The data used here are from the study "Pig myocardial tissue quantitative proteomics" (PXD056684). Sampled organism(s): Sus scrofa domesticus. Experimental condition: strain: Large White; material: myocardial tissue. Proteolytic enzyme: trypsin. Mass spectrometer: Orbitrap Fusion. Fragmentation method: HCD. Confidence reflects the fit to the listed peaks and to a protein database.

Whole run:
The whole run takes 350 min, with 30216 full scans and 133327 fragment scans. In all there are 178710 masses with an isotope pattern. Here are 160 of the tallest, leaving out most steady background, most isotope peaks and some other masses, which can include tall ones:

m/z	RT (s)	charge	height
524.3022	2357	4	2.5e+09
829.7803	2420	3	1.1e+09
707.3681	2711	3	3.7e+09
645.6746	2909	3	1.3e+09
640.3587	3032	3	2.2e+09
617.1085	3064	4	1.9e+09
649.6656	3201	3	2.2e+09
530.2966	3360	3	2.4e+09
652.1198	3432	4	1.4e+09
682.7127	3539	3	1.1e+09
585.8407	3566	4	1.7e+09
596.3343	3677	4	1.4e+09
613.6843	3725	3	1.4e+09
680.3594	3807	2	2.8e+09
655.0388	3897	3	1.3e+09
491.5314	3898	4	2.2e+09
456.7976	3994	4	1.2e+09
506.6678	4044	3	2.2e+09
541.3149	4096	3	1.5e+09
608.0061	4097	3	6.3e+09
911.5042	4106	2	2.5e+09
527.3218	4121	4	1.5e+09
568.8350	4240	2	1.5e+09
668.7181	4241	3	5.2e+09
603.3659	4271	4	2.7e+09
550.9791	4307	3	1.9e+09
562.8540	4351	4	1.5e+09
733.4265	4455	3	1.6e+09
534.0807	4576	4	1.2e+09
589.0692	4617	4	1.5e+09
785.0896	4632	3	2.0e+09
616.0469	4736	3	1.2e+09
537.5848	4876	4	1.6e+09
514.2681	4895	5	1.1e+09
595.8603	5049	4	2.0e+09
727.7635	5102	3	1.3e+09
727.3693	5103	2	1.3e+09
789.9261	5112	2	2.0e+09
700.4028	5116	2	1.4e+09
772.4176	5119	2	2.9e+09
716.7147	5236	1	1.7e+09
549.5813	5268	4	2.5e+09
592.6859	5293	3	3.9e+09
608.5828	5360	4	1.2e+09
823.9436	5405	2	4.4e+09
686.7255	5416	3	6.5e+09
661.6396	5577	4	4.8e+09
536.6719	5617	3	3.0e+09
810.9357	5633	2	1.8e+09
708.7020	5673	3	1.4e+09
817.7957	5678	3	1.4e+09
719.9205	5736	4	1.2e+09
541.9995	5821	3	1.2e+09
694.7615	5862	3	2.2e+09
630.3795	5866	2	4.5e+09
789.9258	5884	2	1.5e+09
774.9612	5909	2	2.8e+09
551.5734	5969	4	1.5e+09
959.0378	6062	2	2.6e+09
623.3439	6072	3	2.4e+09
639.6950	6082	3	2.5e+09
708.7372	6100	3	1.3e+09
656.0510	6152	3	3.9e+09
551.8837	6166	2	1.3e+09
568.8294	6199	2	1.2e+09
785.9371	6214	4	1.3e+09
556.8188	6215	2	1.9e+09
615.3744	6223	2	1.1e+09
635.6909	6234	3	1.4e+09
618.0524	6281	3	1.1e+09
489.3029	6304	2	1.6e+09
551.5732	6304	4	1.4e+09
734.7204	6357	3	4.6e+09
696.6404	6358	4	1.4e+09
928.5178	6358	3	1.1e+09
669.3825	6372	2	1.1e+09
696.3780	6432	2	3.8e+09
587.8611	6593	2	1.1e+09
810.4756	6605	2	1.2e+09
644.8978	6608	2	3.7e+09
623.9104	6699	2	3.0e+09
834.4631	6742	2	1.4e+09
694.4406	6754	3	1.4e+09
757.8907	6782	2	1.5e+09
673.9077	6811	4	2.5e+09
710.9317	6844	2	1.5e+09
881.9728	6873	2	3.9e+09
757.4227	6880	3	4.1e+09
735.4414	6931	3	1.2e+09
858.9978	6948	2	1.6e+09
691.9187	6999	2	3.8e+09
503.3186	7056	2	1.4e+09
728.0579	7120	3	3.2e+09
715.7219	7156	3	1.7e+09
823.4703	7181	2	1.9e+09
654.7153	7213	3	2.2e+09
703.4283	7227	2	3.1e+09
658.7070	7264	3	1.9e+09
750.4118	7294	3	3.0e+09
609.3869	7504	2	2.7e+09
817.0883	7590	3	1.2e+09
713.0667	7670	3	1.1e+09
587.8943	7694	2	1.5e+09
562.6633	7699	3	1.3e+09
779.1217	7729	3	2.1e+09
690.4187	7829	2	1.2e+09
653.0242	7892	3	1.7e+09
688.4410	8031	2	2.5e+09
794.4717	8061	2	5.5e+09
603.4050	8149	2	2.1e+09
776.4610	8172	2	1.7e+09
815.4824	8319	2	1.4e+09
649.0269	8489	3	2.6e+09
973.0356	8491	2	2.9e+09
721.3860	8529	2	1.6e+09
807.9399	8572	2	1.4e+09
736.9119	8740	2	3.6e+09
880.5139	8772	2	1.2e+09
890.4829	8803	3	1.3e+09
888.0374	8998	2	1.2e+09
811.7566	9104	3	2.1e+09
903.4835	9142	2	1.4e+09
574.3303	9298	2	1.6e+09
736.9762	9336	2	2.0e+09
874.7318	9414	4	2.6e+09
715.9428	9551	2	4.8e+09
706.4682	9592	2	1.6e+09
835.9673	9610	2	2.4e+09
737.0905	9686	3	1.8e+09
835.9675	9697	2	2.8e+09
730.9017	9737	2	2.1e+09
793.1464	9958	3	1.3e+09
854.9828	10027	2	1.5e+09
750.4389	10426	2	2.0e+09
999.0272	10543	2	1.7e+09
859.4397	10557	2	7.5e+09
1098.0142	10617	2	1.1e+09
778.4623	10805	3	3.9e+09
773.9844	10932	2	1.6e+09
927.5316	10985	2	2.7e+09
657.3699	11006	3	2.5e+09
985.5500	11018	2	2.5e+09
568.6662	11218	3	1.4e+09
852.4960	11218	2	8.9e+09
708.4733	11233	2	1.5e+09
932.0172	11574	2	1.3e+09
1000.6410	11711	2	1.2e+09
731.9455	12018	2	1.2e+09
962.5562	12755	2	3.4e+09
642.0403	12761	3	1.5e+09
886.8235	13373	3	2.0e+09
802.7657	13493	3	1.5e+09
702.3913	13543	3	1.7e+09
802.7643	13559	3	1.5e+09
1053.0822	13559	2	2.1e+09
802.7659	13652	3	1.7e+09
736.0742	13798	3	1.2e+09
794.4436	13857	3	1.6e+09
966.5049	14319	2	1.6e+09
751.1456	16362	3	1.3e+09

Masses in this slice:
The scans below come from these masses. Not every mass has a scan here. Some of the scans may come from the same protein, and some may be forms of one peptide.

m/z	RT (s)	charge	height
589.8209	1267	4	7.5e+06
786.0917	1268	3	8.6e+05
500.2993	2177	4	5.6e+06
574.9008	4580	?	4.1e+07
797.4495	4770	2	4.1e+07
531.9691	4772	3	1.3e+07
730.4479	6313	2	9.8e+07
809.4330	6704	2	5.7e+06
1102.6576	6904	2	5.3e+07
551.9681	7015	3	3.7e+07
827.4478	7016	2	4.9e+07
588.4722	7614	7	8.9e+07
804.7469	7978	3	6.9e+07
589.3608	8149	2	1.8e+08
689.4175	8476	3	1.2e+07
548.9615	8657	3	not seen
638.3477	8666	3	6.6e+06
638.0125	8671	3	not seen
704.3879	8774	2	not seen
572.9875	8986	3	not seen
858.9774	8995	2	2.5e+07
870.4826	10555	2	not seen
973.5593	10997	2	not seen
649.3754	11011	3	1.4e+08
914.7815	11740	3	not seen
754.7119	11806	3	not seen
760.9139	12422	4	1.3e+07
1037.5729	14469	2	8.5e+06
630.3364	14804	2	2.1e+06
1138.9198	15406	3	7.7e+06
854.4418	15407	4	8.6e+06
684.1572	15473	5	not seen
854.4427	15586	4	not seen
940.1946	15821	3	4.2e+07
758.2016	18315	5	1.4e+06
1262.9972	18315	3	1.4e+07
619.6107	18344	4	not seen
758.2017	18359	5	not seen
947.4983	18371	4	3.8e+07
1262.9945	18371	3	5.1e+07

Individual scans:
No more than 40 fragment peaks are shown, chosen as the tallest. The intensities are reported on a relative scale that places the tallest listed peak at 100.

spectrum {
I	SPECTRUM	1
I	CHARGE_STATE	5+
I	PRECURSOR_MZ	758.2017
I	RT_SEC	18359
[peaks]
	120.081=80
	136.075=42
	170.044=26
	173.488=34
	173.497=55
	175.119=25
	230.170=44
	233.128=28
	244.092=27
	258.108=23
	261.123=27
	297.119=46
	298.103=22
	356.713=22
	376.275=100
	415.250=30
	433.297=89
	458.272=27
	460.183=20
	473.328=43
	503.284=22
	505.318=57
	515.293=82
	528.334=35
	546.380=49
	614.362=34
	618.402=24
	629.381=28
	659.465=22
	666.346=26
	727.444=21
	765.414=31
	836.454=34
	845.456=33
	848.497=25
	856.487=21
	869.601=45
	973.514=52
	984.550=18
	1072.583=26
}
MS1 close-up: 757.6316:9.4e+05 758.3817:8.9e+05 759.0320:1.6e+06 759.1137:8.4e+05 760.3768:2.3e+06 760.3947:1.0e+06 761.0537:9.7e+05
Likeliest peptide: (+229.16)-GQLTTDQVFPYPSVLNEDQTQVLQELVGPVSR
Estimated confidence: probable
Interpreted peaks: {"imm. F": 120.08, "imm. Y": 136.08, "y1": 175.12, "whole tag": 230.17, "b2": 415.25, "y4": 458.27, "y5": 515.29, "b3": 528.33, "y6": 614.36, "b4": 629.38, "y7": 727.44, "b6": 845.46, "y8": 856.49, "b7": 973.51, "y9": 984.55, "b8": 1072.58}

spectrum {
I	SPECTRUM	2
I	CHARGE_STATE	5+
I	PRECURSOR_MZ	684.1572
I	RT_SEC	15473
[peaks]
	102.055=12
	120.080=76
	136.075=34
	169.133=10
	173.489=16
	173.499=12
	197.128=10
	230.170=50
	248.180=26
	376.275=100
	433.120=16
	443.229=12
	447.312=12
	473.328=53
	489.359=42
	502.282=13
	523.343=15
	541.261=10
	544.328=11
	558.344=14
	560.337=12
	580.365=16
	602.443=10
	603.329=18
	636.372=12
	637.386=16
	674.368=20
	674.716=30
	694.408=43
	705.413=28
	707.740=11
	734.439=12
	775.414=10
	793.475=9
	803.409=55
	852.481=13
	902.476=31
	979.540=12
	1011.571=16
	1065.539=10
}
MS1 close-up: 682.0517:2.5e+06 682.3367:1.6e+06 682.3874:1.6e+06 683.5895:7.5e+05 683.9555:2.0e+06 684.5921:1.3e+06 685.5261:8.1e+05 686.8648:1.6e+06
Likeliest peptide: (+229.16)-ASNTAEVYFDEVQVPTENVLGEVGGGFK(+229.16) picked at isotope +2
Estimated confidence: probable
Interpreted peaks: {"imm. E": 102.06, "imm. F": 120.08, "imm. Y": 136.08, "internal-VP-28": 169.13, "internal-VP": 197.13, "whole tag": 230.17, "y1": 376.28, "b3": 502.28, "y2": 523.34, "internal-PTENV": 541.26, "y3": 580.37, "b4": 603.33, "y4": 637.39, "b5": 674.37, "y5": 694.41, "a6": 775.41, "y6": 793.48, "b6": 803.41, "b7": 902.48, "y8": 979.54, "b8": 1065.54}

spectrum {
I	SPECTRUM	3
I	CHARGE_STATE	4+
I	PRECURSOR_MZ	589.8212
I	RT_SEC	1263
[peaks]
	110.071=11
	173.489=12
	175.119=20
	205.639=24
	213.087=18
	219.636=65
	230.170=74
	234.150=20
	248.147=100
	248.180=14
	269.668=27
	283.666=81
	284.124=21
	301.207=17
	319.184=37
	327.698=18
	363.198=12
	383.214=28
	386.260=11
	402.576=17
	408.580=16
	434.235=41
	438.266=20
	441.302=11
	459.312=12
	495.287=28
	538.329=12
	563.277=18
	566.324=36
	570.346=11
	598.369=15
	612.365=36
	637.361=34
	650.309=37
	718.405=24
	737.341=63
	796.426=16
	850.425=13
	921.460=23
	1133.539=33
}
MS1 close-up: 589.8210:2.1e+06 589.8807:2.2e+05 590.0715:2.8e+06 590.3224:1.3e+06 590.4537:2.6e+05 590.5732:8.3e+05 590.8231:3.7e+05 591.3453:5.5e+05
Likeliest peptide: (+229.16)-AHGAAQTK(+229.16)PDALSSEASTR
Estimated confidence: secure
Interpreted peaks: {"imm. H": 110.07, "y1": 175.12, "internal-PD": 213.09, "b2^2": 219.64, "whole tag": 230.17, "b3^2": 248.15, "b4^2": 283.67, "internal-PDA": 284.12, "b1": 301.21, "b5^2": 319.18, "y3": 363.20, "b6^2": 383.21, "b8^3": 408.58, "y4": 434.24, "b2": 438.27, "internal-TK(+229.16)-18": 441.30, "internal-TK(+229.16)": 459.31, "b3": 495.29, "a4": 538.33, "y5": 563.28, "b4": 566.32, "internal-K(+229.16)PD": 570.35, "b8^2": 612.37, "b5": 637.36, "y6": 650.31, "b10^2": 718.41, "y7": 737.34, "y13^2": 796.43, "y8": 850.43, "y9": 921.46, "y11": 1133.54}

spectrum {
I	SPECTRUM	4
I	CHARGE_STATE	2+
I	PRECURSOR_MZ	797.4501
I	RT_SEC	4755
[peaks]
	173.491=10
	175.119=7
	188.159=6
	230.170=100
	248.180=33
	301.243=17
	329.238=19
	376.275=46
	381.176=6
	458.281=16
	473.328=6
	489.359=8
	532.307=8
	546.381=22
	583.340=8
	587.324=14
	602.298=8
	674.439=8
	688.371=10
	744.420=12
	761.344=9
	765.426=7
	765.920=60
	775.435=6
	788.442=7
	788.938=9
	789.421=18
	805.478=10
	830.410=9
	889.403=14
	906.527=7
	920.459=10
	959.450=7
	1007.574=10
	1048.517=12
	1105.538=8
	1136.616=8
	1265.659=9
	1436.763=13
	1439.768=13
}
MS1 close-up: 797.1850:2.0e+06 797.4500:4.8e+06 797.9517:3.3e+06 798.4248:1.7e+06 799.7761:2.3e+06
Likeliest peptide: (+229.16)-VEETTMQGLK(+229.16)
Estimated confidence: secure
Interpreted peaks: {"whole tag": 230.17, "a1": 301.24, "b1": 329.24, "y1": 376.28, "b2": 458.28, "y2": 489.36, "y3": 546.38, "b3": 587.32, "y4": 674.44, "b4": 688.37, "precursor-18^2": 788.44, "precursor-17^2": 788.94, "b5": 789.42, "y5": 805.48, "y6": 906.53, "b6": 920.46, "y7": 1007.57, "b7": 1048.52, "b8": 1105.54, "y8": 1136.62, "y9": 1265.66}

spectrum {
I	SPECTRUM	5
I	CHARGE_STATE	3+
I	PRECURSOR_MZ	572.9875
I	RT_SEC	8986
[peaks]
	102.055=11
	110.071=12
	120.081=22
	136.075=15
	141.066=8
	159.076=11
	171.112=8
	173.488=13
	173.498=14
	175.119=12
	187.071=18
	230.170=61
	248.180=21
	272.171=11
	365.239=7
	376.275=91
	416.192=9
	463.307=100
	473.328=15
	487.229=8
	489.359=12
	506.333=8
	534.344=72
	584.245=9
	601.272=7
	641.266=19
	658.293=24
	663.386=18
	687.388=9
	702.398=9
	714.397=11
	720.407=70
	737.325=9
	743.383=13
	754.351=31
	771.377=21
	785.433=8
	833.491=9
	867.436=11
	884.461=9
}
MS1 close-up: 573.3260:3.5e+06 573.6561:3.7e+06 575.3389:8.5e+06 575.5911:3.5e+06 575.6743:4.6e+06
Likeliest peptide: NPFGNAGLLLGEASK(+229.16)
Estimated confidence: secure
Interpreted peaks: {"imm. E": 102.06, "imm. F": 120.08, "internal-AS-18": 141.07, "internal-AS": 159.08, "internal-GL": 171.11, "internal-GE": 187.07, "whole tag": 230.17, "y1": 376.28, "b4": 416.19, "y2": 463.31, "internal-PFGNA": 487.23, "y3": 534.34, "b6-17": 584.25, "b6": 601.27, "b7-17": 641.27, "b7": 658.29, "y4": 663.39, "y5-18": 702.40, "y5": 720.41, "a8": 743.38, "b8-17": 754.35, "b8": 771.38, "y6": 833.49, "b9-17": 867.44, "b9": 884.46}

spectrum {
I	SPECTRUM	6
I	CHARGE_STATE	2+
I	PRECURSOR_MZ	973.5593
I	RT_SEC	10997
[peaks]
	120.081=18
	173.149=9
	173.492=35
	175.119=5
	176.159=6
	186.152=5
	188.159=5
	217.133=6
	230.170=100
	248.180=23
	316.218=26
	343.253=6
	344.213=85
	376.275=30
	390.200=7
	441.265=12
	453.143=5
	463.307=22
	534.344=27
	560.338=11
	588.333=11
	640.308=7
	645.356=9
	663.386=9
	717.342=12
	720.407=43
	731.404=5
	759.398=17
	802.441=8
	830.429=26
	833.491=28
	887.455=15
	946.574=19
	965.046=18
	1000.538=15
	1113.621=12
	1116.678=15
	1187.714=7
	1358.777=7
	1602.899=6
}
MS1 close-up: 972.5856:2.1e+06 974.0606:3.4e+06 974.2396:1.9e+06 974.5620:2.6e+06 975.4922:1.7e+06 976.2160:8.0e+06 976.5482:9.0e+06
Relative to scan 5, the neutral mass is about 229.16 Da heavier. The peaks in common include that scan's y1, y2, y3, y4, y5 and y6. Shifted by that mass: that scan's b4 to 645.36, b6 to 830.43, b7 to 887.46, b8 to 1000.54, b9 to 1113.62.
Likeliest peptide: (+229.16)-NPFGNAGLLLGEASK(+229.16)
Estimated confidence: secure
Interpreted peaks: {"imm. F": 120.08, "whole tag": 230.17, "a1": 316.22, "b1": 344.21, "y1": 376.28, "b2": 441.27, "y2": 463.31, "y3": 534.34, "a3": 560.34, "b3": 588.33, "b4": 645.36, "y4": 663.39, "y5": 720.41, "a5": 731.40, "b5": 759.40, "a6": 802.44, "b6": 830.43, "y6": 833.49, "b7": 887.46, "y7": 946.57, "precursor-17^2": 965.05, "b8": 1000.54, "b9": 1113.62, "y9": 1116.68, "y10": 1187.71, "y12": 1358.78, "y14": 1602.90}

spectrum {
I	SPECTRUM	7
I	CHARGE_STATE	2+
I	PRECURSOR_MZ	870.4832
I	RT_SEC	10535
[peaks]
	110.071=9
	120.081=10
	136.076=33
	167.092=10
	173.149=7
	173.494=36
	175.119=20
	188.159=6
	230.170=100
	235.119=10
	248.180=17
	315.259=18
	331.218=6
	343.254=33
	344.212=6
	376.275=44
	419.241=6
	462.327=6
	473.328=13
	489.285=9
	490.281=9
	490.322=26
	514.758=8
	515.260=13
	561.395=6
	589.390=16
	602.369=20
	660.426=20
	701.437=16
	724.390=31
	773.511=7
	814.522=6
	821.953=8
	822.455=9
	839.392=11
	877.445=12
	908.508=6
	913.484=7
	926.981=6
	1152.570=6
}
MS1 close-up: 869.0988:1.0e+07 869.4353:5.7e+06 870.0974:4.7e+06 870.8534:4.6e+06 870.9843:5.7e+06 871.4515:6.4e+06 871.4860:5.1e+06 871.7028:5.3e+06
Likeliest peptide: (+229.16)-LFVALQGC(+57.02)MDK(+229.16)
Estimated confidence: secure
Interpreted peaks: {"imm. F": 120.08, "whole tag": 230.17, "a1": 315.26, "b1": 343.25, "y1": 376.28, "a2": 462.33, "b2": 490.32, "a3": 561.40, "b3": 589.39, "b4": 660.43, "b5": 773.51, "y5": 839.39}

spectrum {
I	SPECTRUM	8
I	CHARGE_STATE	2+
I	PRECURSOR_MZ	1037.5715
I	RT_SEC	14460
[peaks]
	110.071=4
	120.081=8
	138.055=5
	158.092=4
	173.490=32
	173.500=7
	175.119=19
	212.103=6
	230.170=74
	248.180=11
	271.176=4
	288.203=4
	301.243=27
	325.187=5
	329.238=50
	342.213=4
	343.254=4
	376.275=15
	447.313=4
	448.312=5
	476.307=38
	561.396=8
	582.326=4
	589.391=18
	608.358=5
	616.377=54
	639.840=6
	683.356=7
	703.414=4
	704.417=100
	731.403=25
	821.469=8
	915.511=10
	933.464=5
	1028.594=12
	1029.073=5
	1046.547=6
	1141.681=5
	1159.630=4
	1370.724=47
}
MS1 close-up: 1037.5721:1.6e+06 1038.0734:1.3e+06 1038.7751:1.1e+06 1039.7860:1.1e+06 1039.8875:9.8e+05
Likeliest peptide: (+229.16)-VFLDPNILSDDGTVALR
Estimated confidence: secure
Interpreted peaks: {"imm. F": 120.08, "y1-17": 158.09, "y1": 175.12, "internal-PN": 212.10, "whole tag": 230.17, "y2-17": 271.18, "y2": 288.20, "a1": 301.24, "internal-PNI": 325.19, "b1": 329.24, "y3-17": 342.21, "a2": 448.31, "b2": 476.31, "a3": 561.40, "b3": 589.39, "y6": 616.38, "b4": 704.42, "y7": 731.40, "b6": 915.51, "y9": 933.46, "b7": 1028.59, "y10": 1046.55, "b8": 1141.68, "y11": 1159.63, "y13": 1370.72}

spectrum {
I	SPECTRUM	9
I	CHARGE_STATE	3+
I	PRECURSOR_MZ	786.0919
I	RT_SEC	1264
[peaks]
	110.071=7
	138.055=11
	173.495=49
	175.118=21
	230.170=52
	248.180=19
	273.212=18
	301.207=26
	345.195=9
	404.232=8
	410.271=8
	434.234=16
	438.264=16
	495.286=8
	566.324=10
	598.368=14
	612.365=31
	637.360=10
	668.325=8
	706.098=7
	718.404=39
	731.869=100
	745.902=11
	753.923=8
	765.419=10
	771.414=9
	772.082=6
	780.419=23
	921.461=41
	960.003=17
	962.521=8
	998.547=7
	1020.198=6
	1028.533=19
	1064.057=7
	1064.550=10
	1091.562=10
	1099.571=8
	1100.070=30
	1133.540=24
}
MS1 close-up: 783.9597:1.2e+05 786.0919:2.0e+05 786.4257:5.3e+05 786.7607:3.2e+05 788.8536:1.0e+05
The same neutral mass as scan 3, in a different charge state and at about the same time. Recurring here: that scan's b4, b5, b8^2, b10^2, y1, y4, y9 and y11.
Likeliest peptide: (+229.16)-AHGAAQTK(+229.16)PDALSSEASTR
Estimated confidence: secure
Interpreted peaks: {"imm. H": 110.07, "y1": 175.12, "whole tag": 230.17, "a1": 273.21, "b1": 301.21, "a2": 410.27, "y4": 434.23, "b2": 438.26, "b3": 495.29, "b4": 566.32, "b8^2": 612.37, "b5": 637.36, "b10^2": 718.40, "y12^2": 745.90, "b11^2": 753.92, "b6": 765.42, "precursor-17^3": 780.42, "y9": 921.46, "y17^2": 960.00, "y18^2": 1028.53, "y11": 1133.54}

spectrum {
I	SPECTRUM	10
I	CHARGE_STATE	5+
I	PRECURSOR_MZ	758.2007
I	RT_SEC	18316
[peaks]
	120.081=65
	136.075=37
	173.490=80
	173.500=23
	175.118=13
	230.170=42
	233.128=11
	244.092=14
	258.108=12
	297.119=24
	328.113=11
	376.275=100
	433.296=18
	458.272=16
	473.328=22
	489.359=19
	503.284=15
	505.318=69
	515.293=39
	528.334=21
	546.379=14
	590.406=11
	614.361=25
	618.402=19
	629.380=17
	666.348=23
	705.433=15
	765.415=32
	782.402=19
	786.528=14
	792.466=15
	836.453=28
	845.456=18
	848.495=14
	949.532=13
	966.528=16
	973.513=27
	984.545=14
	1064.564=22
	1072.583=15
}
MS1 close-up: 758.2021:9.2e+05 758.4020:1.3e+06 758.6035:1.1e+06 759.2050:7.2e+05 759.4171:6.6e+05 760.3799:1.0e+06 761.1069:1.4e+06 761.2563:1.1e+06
The same precursor as scan 1. The peaks in common include scan 1's b6, b7, b8, y1, y4, y5, y6 and y9.
Likeliest peptide: (+229.16)-GQLTTDQVFPYPSVLNEDQTQVLQELVGPVSR
Estimated confidence: probable
Interpreted peaks: {"imm. F": 120.08, "imm. Y": 136.08, "y1": 175.12, "whole tag": 230.17, "y4": 458.27, "y5": 515.29, "b3": 528.33, "y6": 614.36, "b4": 629.38, "b6": 845.46, "y9-18": 966.53, "b7": 973.51, "y9": 984.55, "b8": 1072.58}

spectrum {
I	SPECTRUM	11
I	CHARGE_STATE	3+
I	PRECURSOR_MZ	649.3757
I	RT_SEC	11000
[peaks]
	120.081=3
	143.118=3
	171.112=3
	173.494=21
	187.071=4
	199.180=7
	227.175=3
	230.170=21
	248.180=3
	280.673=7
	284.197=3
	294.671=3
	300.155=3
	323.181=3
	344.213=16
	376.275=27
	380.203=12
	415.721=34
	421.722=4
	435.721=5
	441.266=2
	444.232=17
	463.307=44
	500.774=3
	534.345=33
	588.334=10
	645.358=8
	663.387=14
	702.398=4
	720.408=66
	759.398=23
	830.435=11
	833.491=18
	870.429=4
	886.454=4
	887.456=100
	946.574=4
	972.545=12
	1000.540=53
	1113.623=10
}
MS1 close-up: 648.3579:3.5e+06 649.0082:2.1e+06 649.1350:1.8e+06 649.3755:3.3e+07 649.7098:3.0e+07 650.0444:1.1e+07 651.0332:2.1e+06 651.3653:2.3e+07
Same neutral mass as scan 6, in a different charge state and at about the same time. Shared peaks include scan 6's b9, y1, y2, y3, y4, y5, y6 and y7.
Likeliest peptide: (+229.16)-NPFGNAGLLLGEASK(+229.16)
Estimated confidence: secure
Interpreted peaks: {"imm. F": 120.08, "internal-GL-28": 143.12, "internal-GL": 171.11, "internal-GE": 187.07, "internal-LL-28": 199.18, "internal-LL": 227.18, "whole tag": 230.17, "internal-GLL": 284.20, "internal-LGE": 300.16, "b1": 344.21, "y1": 376.28, "b2": 441.27, "y2": 463.31, "y3": 534.35, "b3": 588.33, "b4": 645.36, "y4": 663.39, "y5-18": 702.40, "y5": 720.41, "b5": 759.40, "b6": 830.44, "y6": 833.49, "b7-17": 870.43, "b7": 887.46, "y7": 946.57, "a8": 972.55, "b8": 1000.54, "b9": 1113.62}

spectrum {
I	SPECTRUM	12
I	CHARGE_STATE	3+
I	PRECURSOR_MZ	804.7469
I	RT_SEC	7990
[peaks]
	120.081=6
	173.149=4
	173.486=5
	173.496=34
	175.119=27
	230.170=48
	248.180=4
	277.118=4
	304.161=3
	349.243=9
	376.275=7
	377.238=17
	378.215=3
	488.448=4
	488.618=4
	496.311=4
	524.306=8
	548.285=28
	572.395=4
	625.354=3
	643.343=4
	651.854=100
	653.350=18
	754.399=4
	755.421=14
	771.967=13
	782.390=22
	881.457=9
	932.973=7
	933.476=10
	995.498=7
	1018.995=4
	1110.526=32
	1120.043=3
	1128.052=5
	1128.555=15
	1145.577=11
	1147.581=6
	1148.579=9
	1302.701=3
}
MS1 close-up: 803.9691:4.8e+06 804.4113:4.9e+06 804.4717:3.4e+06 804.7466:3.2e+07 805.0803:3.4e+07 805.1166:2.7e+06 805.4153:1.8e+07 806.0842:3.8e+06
Likeliest peptide: (+229.16)-FFEEVNDPAK(+229.16)NDMLER
Estimated confidence: secure
Interpreted peaks: {"imm. F": 120.08, "y1": 175.12, "whole tag": 230.17, "internal-FE": 277.12, "y2": 304.16, "a1": 349.24, "b1": 377.24, "a2": 496.31, "b2": 524.31, "y4": 548.29, "a3": 625.35, "y9-17^2": 643.34, "y9^2": 651.85, "b3": 653.35, "a4": 754.40, "internal-PAK(+229.16)ND": 755.42, "b4": 782.39, "b5": 881.46, "b12^2": 932.97, "b12^2+i": 933.48, "b6": 995.50, "b7": 1110.53, "y9": 1302.70}

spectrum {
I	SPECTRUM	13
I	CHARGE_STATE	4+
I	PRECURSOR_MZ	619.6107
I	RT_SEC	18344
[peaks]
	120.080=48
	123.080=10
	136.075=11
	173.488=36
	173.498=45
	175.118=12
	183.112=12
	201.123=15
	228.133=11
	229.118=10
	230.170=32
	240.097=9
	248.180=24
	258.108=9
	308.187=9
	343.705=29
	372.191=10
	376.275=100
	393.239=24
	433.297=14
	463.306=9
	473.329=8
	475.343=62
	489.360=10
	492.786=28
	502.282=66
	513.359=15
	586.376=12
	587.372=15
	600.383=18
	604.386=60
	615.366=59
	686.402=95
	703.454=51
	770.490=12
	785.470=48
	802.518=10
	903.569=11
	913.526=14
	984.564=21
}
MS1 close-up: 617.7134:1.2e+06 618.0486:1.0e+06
Likeliest peptide: (+229.16)-SGQLAVQALEQFATVVEVK(+229.16)
Estimated confidence: secure
Interpreted peaks: {"imm. F": 120.08, "internal-TV-18": 183.11, "internal-TV": 201.12, "internal-VQ": 228.13, "internal-VE": 229.12, "whole tag": 230.17, "internal-EQ-18": 240.10, "internal-EQ": 258.11, "y1": 376.28, "y2": 475.34, "b3": 502.28, "y3-18": 586.38, "a4": 587.37, "y3": 604.39, "b4": 615.37, "b5": 686.40, "y4": 703.45, "b6": 785.47, "y5": 802.52, "y6": 903.57, "b7": 913.53, "b8": 984.56}

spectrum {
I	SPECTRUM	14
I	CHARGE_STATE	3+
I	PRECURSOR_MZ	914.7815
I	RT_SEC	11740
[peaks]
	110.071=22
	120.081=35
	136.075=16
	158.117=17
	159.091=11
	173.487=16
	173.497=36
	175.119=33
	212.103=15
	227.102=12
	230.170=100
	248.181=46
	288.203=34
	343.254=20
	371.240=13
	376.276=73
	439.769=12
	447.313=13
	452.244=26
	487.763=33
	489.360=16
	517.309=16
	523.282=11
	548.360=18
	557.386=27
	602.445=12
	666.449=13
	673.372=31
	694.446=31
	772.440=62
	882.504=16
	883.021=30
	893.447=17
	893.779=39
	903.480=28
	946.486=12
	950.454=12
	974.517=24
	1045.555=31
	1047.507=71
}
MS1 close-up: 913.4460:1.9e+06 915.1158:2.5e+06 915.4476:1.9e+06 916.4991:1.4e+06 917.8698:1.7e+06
Likeliest peptide: (+229.16)-VASGEVMAAFC(+57.02)LTEPSSGSDAASIR
Estimated confidence: probable
Interpreted peaks: {"imm. F": 120.08, "y1": 175.12, "whole tag": 230.17, "y2": 288.20, "y5": 517.31, "b5": 673.37, "b6": 772.44, "b7": 903.48, "y10": 950.45, "b8": 974.52, "b9": 1045.56, "y11": 1047.51}

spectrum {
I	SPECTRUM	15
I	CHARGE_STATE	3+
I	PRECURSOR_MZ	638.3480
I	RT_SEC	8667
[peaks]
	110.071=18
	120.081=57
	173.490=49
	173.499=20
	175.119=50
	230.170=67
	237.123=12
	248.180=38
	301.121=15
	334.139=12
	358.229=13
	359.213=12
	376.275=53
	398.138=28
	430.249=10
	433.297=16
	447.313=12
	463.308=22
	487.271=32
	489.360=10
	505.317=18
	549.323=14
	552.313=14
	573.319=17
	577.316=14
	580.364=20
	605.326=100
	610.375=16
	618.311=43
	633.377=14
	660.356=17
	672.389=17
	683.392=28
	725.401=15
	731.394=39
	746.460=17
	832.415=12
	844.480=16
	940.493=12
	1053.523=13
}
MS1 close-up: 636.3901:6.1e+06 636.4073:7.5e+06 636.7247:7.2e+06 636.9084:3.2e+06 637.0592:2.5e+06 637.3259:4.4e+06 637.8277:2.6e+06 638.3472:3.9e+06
Likeliest peptide: (+229.16)-MQELLQSQDFSK(+229.16) picked at isotope +1
Estimated confidence: secure
Interpreted peaks: {"imm. F": 120.08, "whole tag": 230.17, "y1": 376.28, "y2": 463.31, "y3": 610.38, "b3": 618.31, "y4": 725.40, "b4": 731.39, "b5": 844.48, "y6": 940.49}

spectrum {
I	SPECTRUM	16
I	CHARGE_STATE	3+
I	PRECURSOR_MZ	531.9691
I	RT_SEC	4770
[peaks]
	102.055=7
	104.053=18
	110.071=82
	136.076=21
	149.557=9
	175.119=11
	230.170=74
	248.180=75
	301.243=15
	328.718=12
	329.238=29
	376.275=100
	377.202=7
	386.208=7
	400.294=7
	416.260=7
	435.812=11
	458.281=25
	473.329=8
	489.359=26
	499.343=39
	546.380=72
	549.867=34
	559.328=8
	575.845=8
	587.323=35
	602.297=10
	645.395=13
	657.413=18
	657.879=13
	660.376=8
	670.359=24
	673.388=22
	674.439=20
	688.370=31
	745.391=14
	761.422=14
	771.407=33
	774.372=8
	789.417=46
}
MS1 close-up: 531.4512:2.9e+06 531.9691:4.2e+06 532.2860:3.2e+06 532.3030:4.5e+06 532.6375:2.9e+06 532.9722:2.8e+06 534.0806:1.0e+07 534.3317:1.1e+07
The same neutral mass as scan 4, in a different charge state and at about the same time. Shared peaks include that scan's b2, b3, b4, b5, y1, y2, y3 and y4.
Likeliest peptide: (+229.16)-VEETTMQGLK(+229.16)
Estimated confidence: secure
Interpreted peaks: {"imm. E": 102.06, "imm. M": 104.05, "whole tag": 230.17, "a1": 301.24, "b1": 329.24, "y1": 376.28, "b2": 458.28, "y2": 489.36, "y3": 546.38, "a3": 559.33, "b3": 587.32, "y4-17": 657.41, "a4": 660.38, "b4-18": 670.36, "y4": 674.44, "b4": 688.37, "a5": 761.42, "b5-18": 771.41, "b5": 789.42}

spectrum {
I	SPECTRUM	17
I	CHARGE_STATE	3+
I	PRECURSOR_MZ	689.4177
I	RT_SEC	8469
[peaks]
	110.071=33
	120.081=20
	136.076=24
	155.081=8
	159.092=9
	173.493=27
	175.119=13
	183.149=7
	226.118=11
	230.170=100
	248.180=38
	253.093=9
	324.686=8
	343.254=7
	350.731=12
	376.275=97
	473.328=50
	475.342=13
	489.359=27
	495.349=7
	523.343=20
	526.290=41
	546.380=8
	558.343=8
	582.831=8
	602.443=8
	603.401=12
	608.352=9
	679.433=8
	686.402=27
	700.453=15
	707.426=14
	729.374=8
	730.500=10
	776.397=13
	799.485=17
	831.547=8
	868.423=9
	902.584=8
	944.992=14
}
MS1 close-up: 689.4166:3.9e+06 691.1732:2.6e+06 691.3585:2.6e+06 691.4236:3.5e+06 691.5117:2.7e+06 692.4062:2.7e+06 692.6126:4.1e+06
Likeliest peptide: (+229.16)-NTLQLHDLATGALLK(+229.16)
Estimated confidence: secure
Interpreted peaks: {"imm. H": 110.07, "whole tag": 230.17, "y1": 376.28, "y2": 489.36, "b7^2": 526.29, "b3": 558.34, "b8^2": 582.83, "y3": 602.44, "b4": 686.40, "y5": 730.50, "b5": 799.49, "y6": 831.55, "y7": 902.58}

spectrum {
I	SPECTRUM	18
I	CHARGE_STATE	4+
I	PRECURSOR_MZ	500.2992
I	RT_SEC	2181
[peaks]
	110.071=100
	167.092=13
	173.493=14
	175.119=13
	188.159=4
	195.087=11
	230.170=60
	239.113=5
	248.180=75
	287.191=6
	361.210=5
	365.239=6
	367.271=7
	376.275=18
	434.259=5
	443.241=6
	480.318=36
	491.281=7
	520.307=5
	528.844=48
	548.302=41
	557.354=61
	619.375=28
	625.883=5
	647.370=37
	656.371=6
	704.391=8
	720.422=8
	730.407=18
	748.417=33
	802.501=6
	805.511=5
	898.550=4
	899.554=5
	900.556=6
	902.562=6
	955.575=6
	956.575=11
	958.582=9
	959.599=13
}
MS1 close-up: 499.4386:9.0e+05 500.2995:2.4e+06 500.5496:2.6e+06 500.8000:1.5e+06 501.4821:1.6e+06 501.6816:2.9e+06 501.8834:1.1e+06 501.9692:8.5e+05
Likeliest peptide: (+229.16)-GFGGVTHGPPEK(+229.16)K(+229.16)
Estimated confidence: secure
Interpreted peaks: {"imm. H": 110.07, "internal-HG-28": 167.09, "internal-HG": 195.09, "whole tag": 230.17, "internal-TH": 239.11, "b1": 287.19, "y2^2": 367.27, "y1": 376.28, "b2": 434.26, "b7^2": 443.24, "y4^2": 480.32, "b3": 491.28, "a4": 520.31, "y5^2": 528.84, "b4": 548.30, "y6^2": 557.35, "a5": 619.38, "y7^2": 625.88, "b5": 647.37, "a6": 720.42, "b6-18": 730.41, "b6": 748.42}

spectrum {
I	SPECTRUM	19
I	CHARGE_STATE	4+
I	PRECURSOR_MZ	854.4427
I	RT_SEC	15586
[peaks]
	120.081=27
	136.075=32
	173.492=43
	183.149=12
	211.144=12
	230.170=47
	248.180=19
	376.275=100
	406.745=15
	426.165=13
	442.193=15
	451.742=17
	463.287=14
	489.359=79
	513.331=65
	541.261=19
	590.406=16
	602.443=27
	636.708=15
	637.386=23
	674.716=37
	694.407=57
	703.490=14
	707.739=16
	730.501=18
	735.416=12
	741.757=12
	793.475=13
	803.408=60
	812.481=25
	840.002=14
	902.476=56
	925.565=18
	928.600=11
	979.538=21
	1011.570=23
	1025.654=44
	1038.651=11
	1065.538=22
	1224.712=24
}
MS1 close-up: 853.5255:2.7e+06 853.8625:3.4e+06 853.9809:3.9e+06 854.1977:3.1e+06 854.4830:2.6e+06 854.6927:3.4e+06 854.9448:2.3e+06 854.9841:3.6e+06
Likeliest peptide: (+229.16)-ASNTAEVYFDEVQVPTENVLGEVGGGFK(+229.16)
Estimated confidence: probable
Interpreted peaks: {"imm. F": 120.08, "imm. Y": 136.08, "whole tag": 230.17, "y1": 376.28, "internal-YFD": 426.17, "internal-PTEN": 442.19, "internal-PTENV": 541.26, "y4": 637.39, "y5": 694.41, "y6": 793.48, "b6": 803.41, "b7": 902.48, "y8": 979.54, "b8": 1065.54}
Further peaks fit a co-eluting peptide: (+229.16)-LVNQQLLADPLVPPQLTIK(+229.16) (3+), giving y2 489.36, y3 590.41, y4 703.49, b5 812.48, b6 925.57, y6 928.60, y7 1025.65, b7 1038.65, b9 1224.71

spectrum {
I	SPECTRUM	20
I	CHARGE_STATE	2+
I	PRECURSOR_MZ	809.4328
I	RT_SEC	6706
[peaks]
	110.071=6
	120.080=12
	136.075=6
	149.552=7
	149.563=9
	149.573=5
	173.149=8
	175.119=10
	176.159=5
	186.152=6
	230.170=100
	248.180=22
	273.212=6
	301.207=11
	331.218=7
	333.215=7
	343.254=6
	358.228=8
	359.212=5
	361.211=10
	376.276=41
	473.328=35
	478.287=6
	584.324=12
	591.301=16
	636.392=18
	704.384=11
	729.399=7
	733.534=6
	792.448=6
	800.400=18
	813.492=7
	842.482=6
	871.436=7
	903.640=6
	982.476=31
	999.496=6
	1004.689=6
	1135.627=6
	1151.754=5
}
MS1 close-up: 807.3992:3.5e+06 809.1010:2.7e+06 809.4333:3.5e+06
Likeliest peptide: (+229.16)-MTELYDYPK(+229.16)
Estimated confidence: secure
Interpreted peaks: {"imm. Y": 136.08, "whole tag": 230.17, "a1": 333.22, "b1": 361.21, "y1": 376.28, "y2": 473.33, "b3": 591.30, "y3": 636.39, "b4": 704.38, "b6": 982.48}
Further peaks fit a co-eluting peptide: (+229.16)-AGPETDAQFQFTGIK(+229.16)K(+229.16) (3+), giving b2 358.23, b4 584.32, y2 733.53, b6 800.40, b7 871.44, y4 903.64, b8 999.50, y5 1004.69, y6 1151.75

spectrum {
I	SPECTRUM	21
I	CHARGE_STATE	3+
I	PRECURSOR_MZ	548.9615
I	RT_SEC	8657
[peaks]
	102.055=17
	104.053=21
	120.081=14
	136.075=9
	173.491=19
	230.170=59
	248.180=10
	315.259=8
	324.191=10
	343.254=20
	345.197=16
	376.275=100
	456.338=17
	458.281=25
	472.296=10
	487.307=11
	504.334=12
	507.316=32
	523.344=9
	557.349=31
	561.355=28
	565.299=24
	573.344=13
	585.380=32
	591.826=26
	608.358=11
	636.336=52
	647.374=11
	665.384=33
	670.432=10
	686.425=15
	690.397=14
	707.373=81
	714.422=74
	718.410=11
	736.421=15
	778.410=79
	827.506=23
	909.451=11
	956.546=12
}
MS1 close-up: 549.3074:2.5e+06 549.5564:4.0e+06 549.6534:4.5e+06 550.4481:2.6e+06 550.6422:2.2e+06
Likeliest peptide: (+229.16)-FGMAAAMAGTMK(+229.16)
Estimated confidence: secure
Interpreted peaks: {"imm. M": 104.05, "imm. F": 120.08, "whole tag": 230.17, "y4-18^2": 324.19, "y1": 376.28, "y2": 507.32, "b3": 565.30, "y3": 608.36, "b4": 636.34, "y4-18": 647.37, "y4": 665.38, "b5": 707.37, "y5-18": 718.41, "y5": 736.42, "b6": 778.41, "b7": 909.45}

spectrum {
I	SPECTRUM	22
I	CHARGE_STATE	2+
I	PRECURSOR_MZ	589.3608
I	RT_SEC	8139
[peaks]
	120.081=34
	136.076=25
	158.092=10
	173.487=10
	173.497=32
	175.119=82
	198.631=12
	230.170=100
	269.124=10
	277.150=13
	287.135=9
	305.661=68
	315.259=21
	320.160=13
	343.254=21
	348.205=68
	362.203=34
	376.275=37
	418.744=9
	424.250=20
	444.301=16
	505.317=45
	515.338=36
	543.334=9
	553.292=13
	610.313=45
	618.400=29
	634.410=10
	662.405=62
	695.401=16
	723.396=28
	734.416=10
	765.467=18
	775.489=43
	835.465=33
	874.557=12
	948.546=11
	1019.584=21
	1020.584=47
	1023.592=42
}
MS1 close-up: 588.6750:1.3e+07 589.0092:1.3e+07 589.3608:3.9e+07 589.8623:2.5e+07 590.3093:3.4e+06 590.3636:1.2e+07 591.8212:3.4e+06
Likeliest peptide: (+229.16)-ITAFLVER
Estimated confidence: favoured
Also possible: (+229.16)-ITAFIVER, outside chance
Mass alone cannot separate the I and L versions.
Interpreted peaks for the leading candidate: {"imm. F": 120.08, "y1-17": 158.09, "y1": 175.12, "whole tag": 230.17, "y2-17": 287.14, "a1": 315.26, "internal-TAF": 320.16, "b1": 343.25, "b2": 444.30, "b3": 515.34, "a4": 634.41, "b4": 662.41, "y6": 734.42, "b5": 775.49, "y7": 835.47, "b6": 874.56}
Further peaks fit a co-eluting peptide: (+229.16)-GHEGILYFIEK(+229.16) (3+), giving y1 376.28, b2 424.25, y2 505.32, b3 553.29, b4 610.31, y3 618.40, b5 723.40, y4 765.47

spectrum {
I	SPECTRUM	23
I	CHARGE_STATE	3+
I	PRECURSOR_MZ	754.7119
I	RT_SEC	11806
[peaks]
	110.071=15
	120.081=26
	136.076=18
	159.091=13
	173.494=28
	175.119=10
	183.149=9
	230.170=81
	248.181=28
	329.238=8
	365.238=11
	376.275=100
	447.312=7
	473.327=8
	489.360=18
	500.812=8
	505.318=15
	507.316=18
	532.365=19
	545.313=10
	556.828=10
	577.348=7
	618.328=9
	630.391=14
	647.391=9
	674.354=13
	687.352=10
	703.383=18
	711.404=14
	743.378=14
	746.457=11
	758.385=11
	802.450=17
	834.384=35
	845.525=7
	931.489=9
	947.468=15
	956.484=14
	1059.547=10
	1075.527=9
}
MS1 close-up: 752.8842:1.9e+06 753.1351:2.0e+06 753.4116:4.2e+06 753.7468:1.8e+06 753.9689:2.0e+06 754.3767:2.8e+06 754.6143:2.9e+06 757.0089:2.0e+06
Likeliest peptide: (+229.16)-VTDEC(+57.02)IQVMGGMGFMK(+229.16) picked at isotope +1
Estimated confidence: secure
Interpreted peaks: {"imm. F": 120.08, "whole tag": 230.17, "b1": 329.24, "y1": 376.28, "y2": 507.32, "b3": 545.31, "b4": 674.35, "y4": 711.40, "b5": 834.38, "b6": 947.47, "y7": 956.48, "b7": 1075.53}

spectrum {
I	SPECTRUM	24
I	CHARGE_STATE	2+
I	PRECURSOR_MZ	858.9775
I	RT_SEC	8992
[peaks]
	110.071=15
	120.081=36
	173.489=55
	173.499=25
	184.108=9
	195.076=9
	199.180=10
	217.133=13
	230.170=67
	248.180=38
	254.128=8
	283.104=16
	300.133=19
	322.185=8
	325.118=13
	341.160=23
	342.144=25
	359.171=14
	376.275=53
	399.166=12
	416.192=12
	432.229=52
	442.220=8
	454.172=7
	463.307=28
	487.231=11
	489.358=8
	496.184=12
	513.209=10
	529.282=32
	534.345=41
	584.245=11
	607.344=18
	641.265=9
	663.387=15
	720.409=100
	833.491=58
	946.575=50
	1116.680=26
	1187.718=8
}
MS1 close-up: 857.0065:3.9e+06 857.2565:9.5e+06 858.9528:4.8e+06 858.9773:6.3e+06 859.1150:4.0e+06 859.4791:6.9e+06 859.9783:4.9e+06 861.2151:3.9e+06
Same neutral mass as scan 5, at another charge and at about the same time. Shared peaks include scan 5's b4, y1, y2, y3, y4, y5 and y6.
Likeliest peptide: NPFGNAGLLLGEASK(+229.16)
Estimated confidence: secure
Interpreted peaks: {"imm. F": 120.08, "a2": 184.11, "b2-17": 195.08, "whole tag": 230.17, "b3-18": 341.16, "b3-17": 342.14, "b3": 359.17, "y1": 376.28, "b4-17": 399.17, "b4": 416.19, "y2": 463.31, "internal-PFGNA": 487.23, "b5-17": 513.21, "y3": 534.35, "b6-17": 584.25, "b7-17": 641.27, "y4": 663.39, "y5": 720.41, "y6": 833.49, "y7": 946.58, "y9": 1116.68, "y10": 1187.72}

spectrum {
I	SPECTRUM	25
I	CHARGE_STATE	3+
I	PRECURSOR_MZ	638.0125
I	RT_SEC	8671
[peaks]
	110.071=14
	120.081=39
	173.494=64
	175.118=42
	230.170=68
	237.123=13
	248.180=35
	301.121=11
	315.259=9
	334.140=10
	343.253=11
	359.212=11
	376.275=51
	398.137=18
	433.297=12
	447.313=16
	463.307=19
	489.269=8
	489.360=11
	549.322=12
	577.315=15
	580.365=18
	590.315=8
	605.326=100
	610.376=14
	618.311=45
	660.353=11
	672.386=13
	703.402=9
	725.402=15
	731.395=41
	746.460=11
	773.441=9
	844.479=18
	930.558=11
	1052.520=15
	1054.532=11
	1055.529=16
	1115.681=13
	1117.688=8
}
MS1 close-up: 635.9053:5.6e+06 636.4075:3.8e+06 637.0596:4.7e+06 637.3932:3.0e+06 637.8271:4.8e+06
Likeliest peptide: (+229.16)-MQELLQSQDFSK(+229.16)
Estimated confidence: secure
Interpreted peaks: {"imm. F": 120.08, "whole tag": 230.17, "y1": 376.28, "y2": 463.31, "b2": 489.27, "a3": 590.32, "y3": 610.38, "b3": 618.31, "a4": 703.40, "y4": 725.40, "b4": 731.40, "b5": 844.48}

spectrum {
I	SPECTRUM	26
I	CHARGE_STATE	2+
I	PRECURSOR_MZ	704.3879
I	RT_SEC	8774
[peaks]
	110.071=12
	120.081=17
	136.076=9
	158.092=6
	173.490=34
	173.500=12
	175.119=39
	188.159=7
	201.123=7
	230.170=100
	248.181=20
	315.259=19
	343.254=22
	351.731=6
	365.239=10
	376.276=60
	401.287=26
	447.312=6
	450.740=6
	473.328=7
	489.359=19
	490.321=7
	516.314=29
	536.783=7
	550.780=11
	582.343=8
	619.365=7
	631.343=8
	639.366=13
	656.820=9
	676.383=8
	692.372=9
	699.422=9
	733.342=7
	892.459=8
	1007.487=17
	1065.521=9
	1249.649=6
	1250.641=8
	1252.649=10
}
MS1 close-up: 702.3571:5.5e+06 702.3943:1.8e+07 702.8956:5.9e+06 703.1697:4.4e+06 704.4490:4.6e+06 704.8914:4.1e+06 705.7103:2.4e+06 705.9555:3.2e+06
Likeliest peptide: (+229.16)-IFEGTN(+0.98)DILR
Estimated confidence: secure
Interpreted peaks: {"imm. F": 120.08, "y1-17": 158.09, "y1": 175.12, "whole tag": 230.17, "a1": 315.26, "b1": 343.25, "y3": 401.29, "b2": 490.32, "y4": 516.31, "b3": 619.37, "y5": 631.34, "b4": 676.38, "b6": 892.46, "b7": 1007.49, "y9": 1065.52}

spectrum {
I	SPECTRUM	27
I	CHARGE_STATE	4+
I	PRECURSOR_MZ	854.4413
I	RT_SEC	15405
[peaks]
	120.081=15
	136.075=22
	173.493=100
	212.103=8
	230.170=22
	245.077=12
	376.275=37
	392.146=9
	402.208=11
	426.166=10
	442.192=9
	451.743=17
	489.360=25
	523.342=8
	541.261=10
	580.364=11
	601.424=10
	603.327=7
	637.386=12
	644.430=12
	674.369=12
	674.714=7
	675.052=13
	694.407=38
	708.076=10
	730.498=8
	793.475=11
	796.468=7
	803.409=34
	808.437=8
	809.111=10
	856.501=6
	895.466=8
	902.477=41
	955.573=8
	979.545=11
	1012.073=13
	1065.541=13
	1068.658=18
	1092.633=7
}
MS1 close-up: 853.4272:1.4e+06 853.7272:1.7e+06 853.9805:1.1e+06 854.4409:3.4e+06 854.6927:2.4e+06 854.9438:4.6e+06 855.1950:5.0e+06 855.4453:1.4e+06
The same precursor as scan 19, but 3 min earlier. Recurring here: scan 19's b6, b7, b8, y1, y4, y5, y6 and y8.
Likeliest peptide: (+229.16)-ASNTAEVYFDEVQVPTENVLGEVGGGFK(+229.16)
Estimated confidence: probable
Interpreted peaks: {"imm. F": 120.08, "imm. Y": 136.08, "whole tag": 230.17, "internal-DE": 245.08, "y1": 376.28, "internal-FDE": 392.15, "internal-YFD": 426.17, "internal-PTEN": 442.19, "y2": 523.34, "internal-PTENV": 541.26, "y3": 580.36, "b4": 603.33, "y4": 637.39, "b5": 674.37, "y5": 694.41, "y6": 793.48, "b6": 803.41, "b7": 902.48, "y8": 979.55, "b8": 1065.54, "y9": 1092.63}

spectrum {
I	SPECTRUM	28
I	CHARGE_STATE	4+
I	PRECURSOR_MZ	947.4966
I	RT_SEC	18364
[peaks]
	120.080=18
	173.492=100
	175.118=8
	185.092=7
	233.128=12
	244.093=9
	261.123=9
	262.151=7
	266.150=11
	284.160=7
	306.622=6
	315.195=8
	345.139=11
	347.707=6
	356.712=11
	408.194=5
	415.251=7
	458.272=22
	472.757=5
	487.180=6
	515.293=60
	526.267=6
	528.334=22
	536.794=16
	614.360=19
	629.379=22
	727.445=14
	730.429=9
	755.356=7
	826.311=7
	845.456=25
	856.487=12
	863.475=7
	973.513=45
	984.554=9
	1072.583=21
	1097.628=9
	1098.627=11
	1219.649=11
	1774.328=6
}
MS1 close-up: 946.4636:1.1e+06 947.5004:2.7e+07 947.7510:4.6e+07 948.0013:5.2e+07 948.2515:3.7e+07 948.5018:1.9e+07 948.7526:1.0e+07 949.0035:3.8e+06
The same neutral mass as scan 10, in a different charge state. Recurring here: scan 10's b6, b7, b8, y1, y4, y5, y6 and y9.
Likeliest peptide: (+229.16)-GQLTTDQVFPYPSVLNEDQTQVLQELVGPVSR
Estimated confidence: secure
Interpreted peaks: {"imm. F": 120.08, "y1": 175.12, "internal-PS": 185.09, "internal-PY-28": 233.13, "internal-DQ": 244.09, "internal-PY": 261.12, "y2": 262.15, "internal-PSV-18": 266.15, "internal-PSV": 284.16, "internal-TDQ": 345.14, "internal-FPY": 408.19, "b2": 415.25, "y4": 458.27, "internal-NEDQ": 487.18, "y5": 515.29, "b3": 528.33, "y6": 614.36, "b4": 629.38, "y7": 727.45, "b5": 730.43, "b6": 845.46, "y8": 856.49, "b7": 973.51, "y9": 984.55, "b8": 1072.58, "y10": 1097.63, "y10+i": 1098.63, "b9": 1219.65}

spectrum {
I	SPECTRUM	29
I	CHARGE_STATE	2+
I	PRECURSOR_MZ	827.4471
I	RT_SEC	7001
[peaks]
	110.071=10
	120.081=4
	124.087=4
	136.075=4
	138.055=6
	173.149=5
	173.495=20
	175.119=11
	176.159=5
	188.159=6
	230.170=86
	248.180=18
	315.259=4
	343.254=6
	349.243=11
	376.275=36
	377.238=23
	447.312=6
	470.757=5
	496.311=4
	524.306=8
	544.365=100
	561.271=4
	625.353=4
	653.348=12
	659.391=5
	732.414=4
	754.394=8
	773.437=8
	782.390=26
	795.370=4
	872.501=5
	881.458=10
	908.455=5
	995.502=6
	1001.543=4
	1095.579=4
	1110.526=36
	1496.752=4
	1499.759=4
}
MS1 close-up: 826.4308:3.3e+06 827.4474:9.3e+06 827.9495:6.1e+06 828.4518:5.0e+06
Against scan 12, the neutral mass is about 758.34 Da lighter. Shared peaks include scan 12's b1, b2, b3, b4, b5, b6 and b7. Moved by the same mass: scan 12's y9 to 544.37 (y3 here).
Likeliest peptide: (+229.16)-FFEEVNDPAK(+229.16)
Estimated confidence: secure
Interpreted peaks: {"imm. F": 120.08, "whole tag": 230.17, "a1": 349.24, "y1": 376.28, "b1": 377.24, "y2": 447.31, "a2": 496.31, "b2": 524.31, "y3": 544.37, "a3": 625.35, "b3": 653.35, "y4": 659.39, "a4": 754.39, "y5": 773.44, "b4": 782.39, "y6": 872.50, "b5": 881.46, "b6": 995.50, "y7": 1001.54, "b7": 1110.53}
Further peaks fit a co-eluting peptide: (+229.16)-SEDYALPVYVDR (2+), giving y1 175.12, b3 561.27, b5 795.37, b6 908.46, y9 1095.58

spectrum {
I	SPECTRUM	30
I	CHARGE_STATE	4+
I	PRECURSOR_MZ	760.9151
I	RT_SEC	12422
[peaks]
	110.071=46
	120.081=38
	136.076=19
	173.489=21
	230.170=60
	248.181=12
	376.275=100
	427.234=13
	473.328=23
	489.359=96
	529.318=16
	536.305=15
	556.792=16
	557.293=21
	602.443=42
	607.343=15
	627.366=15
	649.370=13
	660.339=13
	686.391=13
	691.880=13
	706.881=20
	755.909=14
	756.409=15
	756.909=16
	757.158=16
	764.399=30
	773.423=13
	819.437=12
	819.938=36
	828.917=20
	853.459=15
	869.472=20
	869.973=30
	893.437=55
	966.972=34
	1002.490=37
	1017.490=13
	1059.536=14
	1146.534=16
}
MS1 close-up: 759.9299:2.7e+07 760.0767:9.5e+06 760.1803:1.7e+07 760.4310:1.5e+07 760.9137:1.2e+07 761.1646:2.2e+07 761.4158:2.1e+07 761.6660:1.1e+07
Likeliest peptide: (+229.16)-LADVDRDGLLDDEEFALANHLIK(+229.16)
Estimated confidence: secure
Interpreted peaks: {"imm. H": 110.07, "imm. F": 120.08, "whole tag": 230.17, "y1": 376.28, "y2": 489.36, "b3": 529.32, "y3": 602.44, "b10^2": 649.37, "b11^2": 706.88, "precursor-18^4": 756.41, "b12^2": 764.40, "b13^2": 828.92, "b14^2": 893.44, "b15^2": 966.97, "b16^2": 1002.49}

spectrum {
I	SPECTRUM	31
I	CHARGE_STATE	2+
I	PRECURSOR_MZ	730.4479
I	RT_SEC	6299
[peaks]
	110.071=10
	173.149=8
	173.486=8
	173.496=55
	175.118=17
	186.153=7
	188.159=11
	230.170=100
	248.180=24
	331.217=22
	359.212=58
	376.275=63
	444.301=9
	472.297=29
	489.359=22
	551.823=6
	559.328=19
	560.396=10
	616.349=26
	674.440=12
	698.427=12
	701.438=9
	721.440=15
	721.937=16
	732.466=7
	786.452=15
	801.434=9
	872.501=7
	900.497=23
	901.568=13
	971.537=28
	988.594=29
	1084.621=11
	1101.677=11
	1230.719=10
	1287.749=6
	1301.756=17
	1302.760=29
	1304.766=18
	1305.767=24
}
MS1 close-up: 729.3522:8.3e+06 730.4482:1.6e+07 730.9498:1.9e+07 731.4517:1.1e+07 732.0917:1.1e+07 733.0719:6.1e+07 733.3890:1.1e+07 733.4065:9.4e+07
Likeliest peptide: (+229.16)-ELSGLGNALK(+229.16)
Estimated confidence: secure
Interpreted peaks: {"whole tag": 230.17, "a1": 331.22, "b1": 359.21, "y1": 376.28, "a2": 444.30, "b2": 472.30, "y2": 489.36, "b3": 559.33, "y3": 560.40, "b4": 616.35, "y4": 674.44, "precursor-18^2": 721.44, "precursor-17^2": 721.94, "b6": 786.45, "a7": 872.50, "b7": 900.50, "y7": 901.57, "b8": 971.54, "y8": 988.59, "b9": 1084.62, "y9": 1101.68}

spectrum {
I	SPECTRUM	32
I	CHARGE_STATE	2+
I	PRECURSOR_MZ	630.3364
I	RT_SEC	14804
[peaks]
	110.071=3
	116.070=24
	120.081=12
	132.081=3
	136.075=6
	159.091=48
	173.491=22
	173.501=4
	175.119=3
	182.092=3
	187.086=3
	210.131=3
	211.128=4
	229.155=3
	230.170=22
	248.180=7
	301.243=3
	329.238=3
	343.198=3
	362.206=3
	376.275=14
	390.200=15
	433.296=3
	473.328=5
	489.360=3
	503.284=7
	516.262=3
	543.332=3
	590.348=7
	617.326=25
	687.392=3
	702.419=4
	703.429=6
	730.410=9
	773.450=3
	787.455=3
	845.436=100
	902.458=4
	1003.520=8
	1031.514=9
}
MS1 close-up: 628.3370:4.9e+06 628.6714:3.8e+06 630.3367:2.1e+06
Likeliest peptide: (+229.16)-C(+57.02)LNIDWIP
Estimated confidence: secure
Interpreted peaks: {"y1": 116.07, "imm. W": 159.09, "y2": 229.16, "whole tag": 230.17, "a1": 362.21, "b1": 390.20, "b2": 503.28, "b3": 617.33, "a4": 702.42, "b4": 730.41, "b5": 845.44, "a6": 1003.52, "b6": 1031.51}

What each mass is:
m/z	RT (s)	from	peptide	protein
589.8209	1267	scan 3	(+229.16)-AHGAAQTK(+229.16)PDALSSEASTR	ACADVL
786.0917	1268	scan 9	(+229.16)-AHGAAQTK(+229.16)PDALSSEASTR	ACADVL
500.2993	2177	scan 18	(+229.16)-GFGGVTHGPPEK(+229.16)K(+229.16)	ACADVL
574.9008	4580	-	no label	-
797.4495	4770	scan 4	(+229.16)-VEETTMQGLK(+229.16)	ACADVL
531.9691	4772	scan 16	(+229.16)-VEETTMQGLK(+229.16)	ACADVL
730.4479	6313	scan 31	(+229.16)-ELSGLGNALK(+229.16)	ACADVL
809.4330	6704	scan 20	(+229.16)-MTELYDYPK(+229.16)	PREP
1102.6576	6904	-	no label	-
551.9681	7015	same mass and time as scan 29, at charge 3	(+229.16)-FFEEVNDPAK(+229.16)	ACADVL
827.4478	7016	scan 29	(+229.16)-FFEEVNDPAK(+229.16)	ACADVL
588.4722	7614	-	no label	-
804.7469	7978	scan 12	(+229.16)-FFEEVNDPAK(+229.16)NDMLER	ACADVL
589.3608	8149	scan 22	(+229.16)-ITAFLVER (I or L uncertain)	ACADVL
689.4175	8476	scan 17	(+229.16)-NTLQLHDLATGALLK(+229.16)	PREP
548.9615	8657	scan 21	(+229.16)-FGMAAAMAGTMK(+229.16)	ACADVL
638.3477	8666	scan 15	(+229.16)-MQELLQSQDFSK(+229.16) picked at isotope +1	EHD1
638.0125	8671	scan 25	(+229.16)-MQELLQSQDFSK(+229.16)	EHD1
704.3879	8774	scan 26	(+229.16)-IFEGTN(+0.98)DILR	ACADVL
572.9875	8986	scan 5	NPFGNAGLLLGEASK(+229.16)	ACADVL
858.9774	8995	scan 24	NPFGNAGLLLGEASK(+229.16)	ACADVL
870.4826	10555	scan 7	(+229.16)-LFVALQGC(+57.02)MDK(+229.16)	ACADVL
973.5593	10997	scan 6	(+229.16)-NPFGNAGLLLGEASK(+229.16)	ACADVL
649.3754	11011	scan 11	(+229.16)-NPFGNAGLLLGEASK(+229.16)	ACADVL
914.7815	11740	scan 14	(+229.16)-VASGEVMAAFC(+57.02)LTEPSSGSDAASIR	ACADVL
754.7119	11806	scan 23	(+229.16)-VTDEC(+57.02)IQVMGGMGFMK(+229.16) picked at isotope +1	ACADVL
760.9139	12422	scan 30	(+229.16)-LADVDRDGLLDDEEFALANHLIK(+229.16)	EHD1
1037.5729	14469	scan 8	(+229.16)-VFLDPNILSDDGTVALR	PREP
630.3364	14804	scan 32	(+229.16)-C(+57.02)LNIDWIP	PREP
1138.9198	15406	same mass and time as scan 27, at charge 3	(+229.16)-ASNTAEVYFDEVQVPTENVLGEVGGGFK(+229.16)	ACADVL
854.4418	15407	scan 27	(+229.16)-ASNTAEVYFDEVQVPTENVLGEVGGGFK(+229.16)	ACADVL
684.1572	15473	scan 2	(+229.16)-ASNTAEVYFDEVQVPTENVLGEVGGGFK(+229.16) picked at isotope +2	ACADVL
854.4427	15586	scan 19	(+229.16)-ASNTAEVYFDEVQVPTENVLGEVGGGFK(+229.16)	ACADVL
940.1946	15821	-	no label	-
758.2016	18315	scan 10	(+229.16)-GQLTTDQVFPYPSVLNEDQTQVLQELVGPVSR	ACADVL
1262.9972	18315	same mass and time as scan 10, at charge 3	(+229.16)-GQLTTDQVFPYPSVLNEDQTQVLQELVGPVSR	ACADVL
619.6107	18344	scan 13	(+229.16)-SGQLAVQALEQFATVVEVK(+229.16)	ACADVL
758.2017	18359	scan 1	(+229.16)-GQLTTDQVFPYPSVLNEDQTQVLQELVGPVSR	ACADVL
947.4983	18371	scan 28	(+229.16)-GQLTTDQVFPYPSVLNEDQTQVLQELVGPVSR	ACADVL
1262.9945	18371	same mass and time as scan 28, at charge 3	(+229.16)-GQLTTDQVFPYPSVLNEDQTQVLQELVGPVSR	ACADVL

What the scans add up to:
- Scans 1, 2, 3, 4, 5, 6, 7, 9, 10, 11, 12, 13, 14, 16, 18, 19, 21, 22, 23, 24, 26, 27, 28, 29 and 31: 16 peptides of Very long-chain specific acyl-CoA dehydrogenase, mitochondrial (ACADVL, A0A0B8RTA8). These scans cover residues 41-59, 77-134, 202-226, 276-296, 301-328, 339-350, 426-441, 457-477, 480-504 and 529-547 of its 652 residues.
- Scans 8, 17, 20 and 32: 4 peptides of Prolyl endopeptidase (PREP, P23687). These scans cover residues 67-75, 112-128, 359-373 and 703-710 of its 710 residues.
- Scans 15, 25 and 30: 2 peptides of EH domain-containing protein 1 (EHD1, A0A4X1V6R3). These scans cover residues 426-437 and 554-576 of its 601 residues.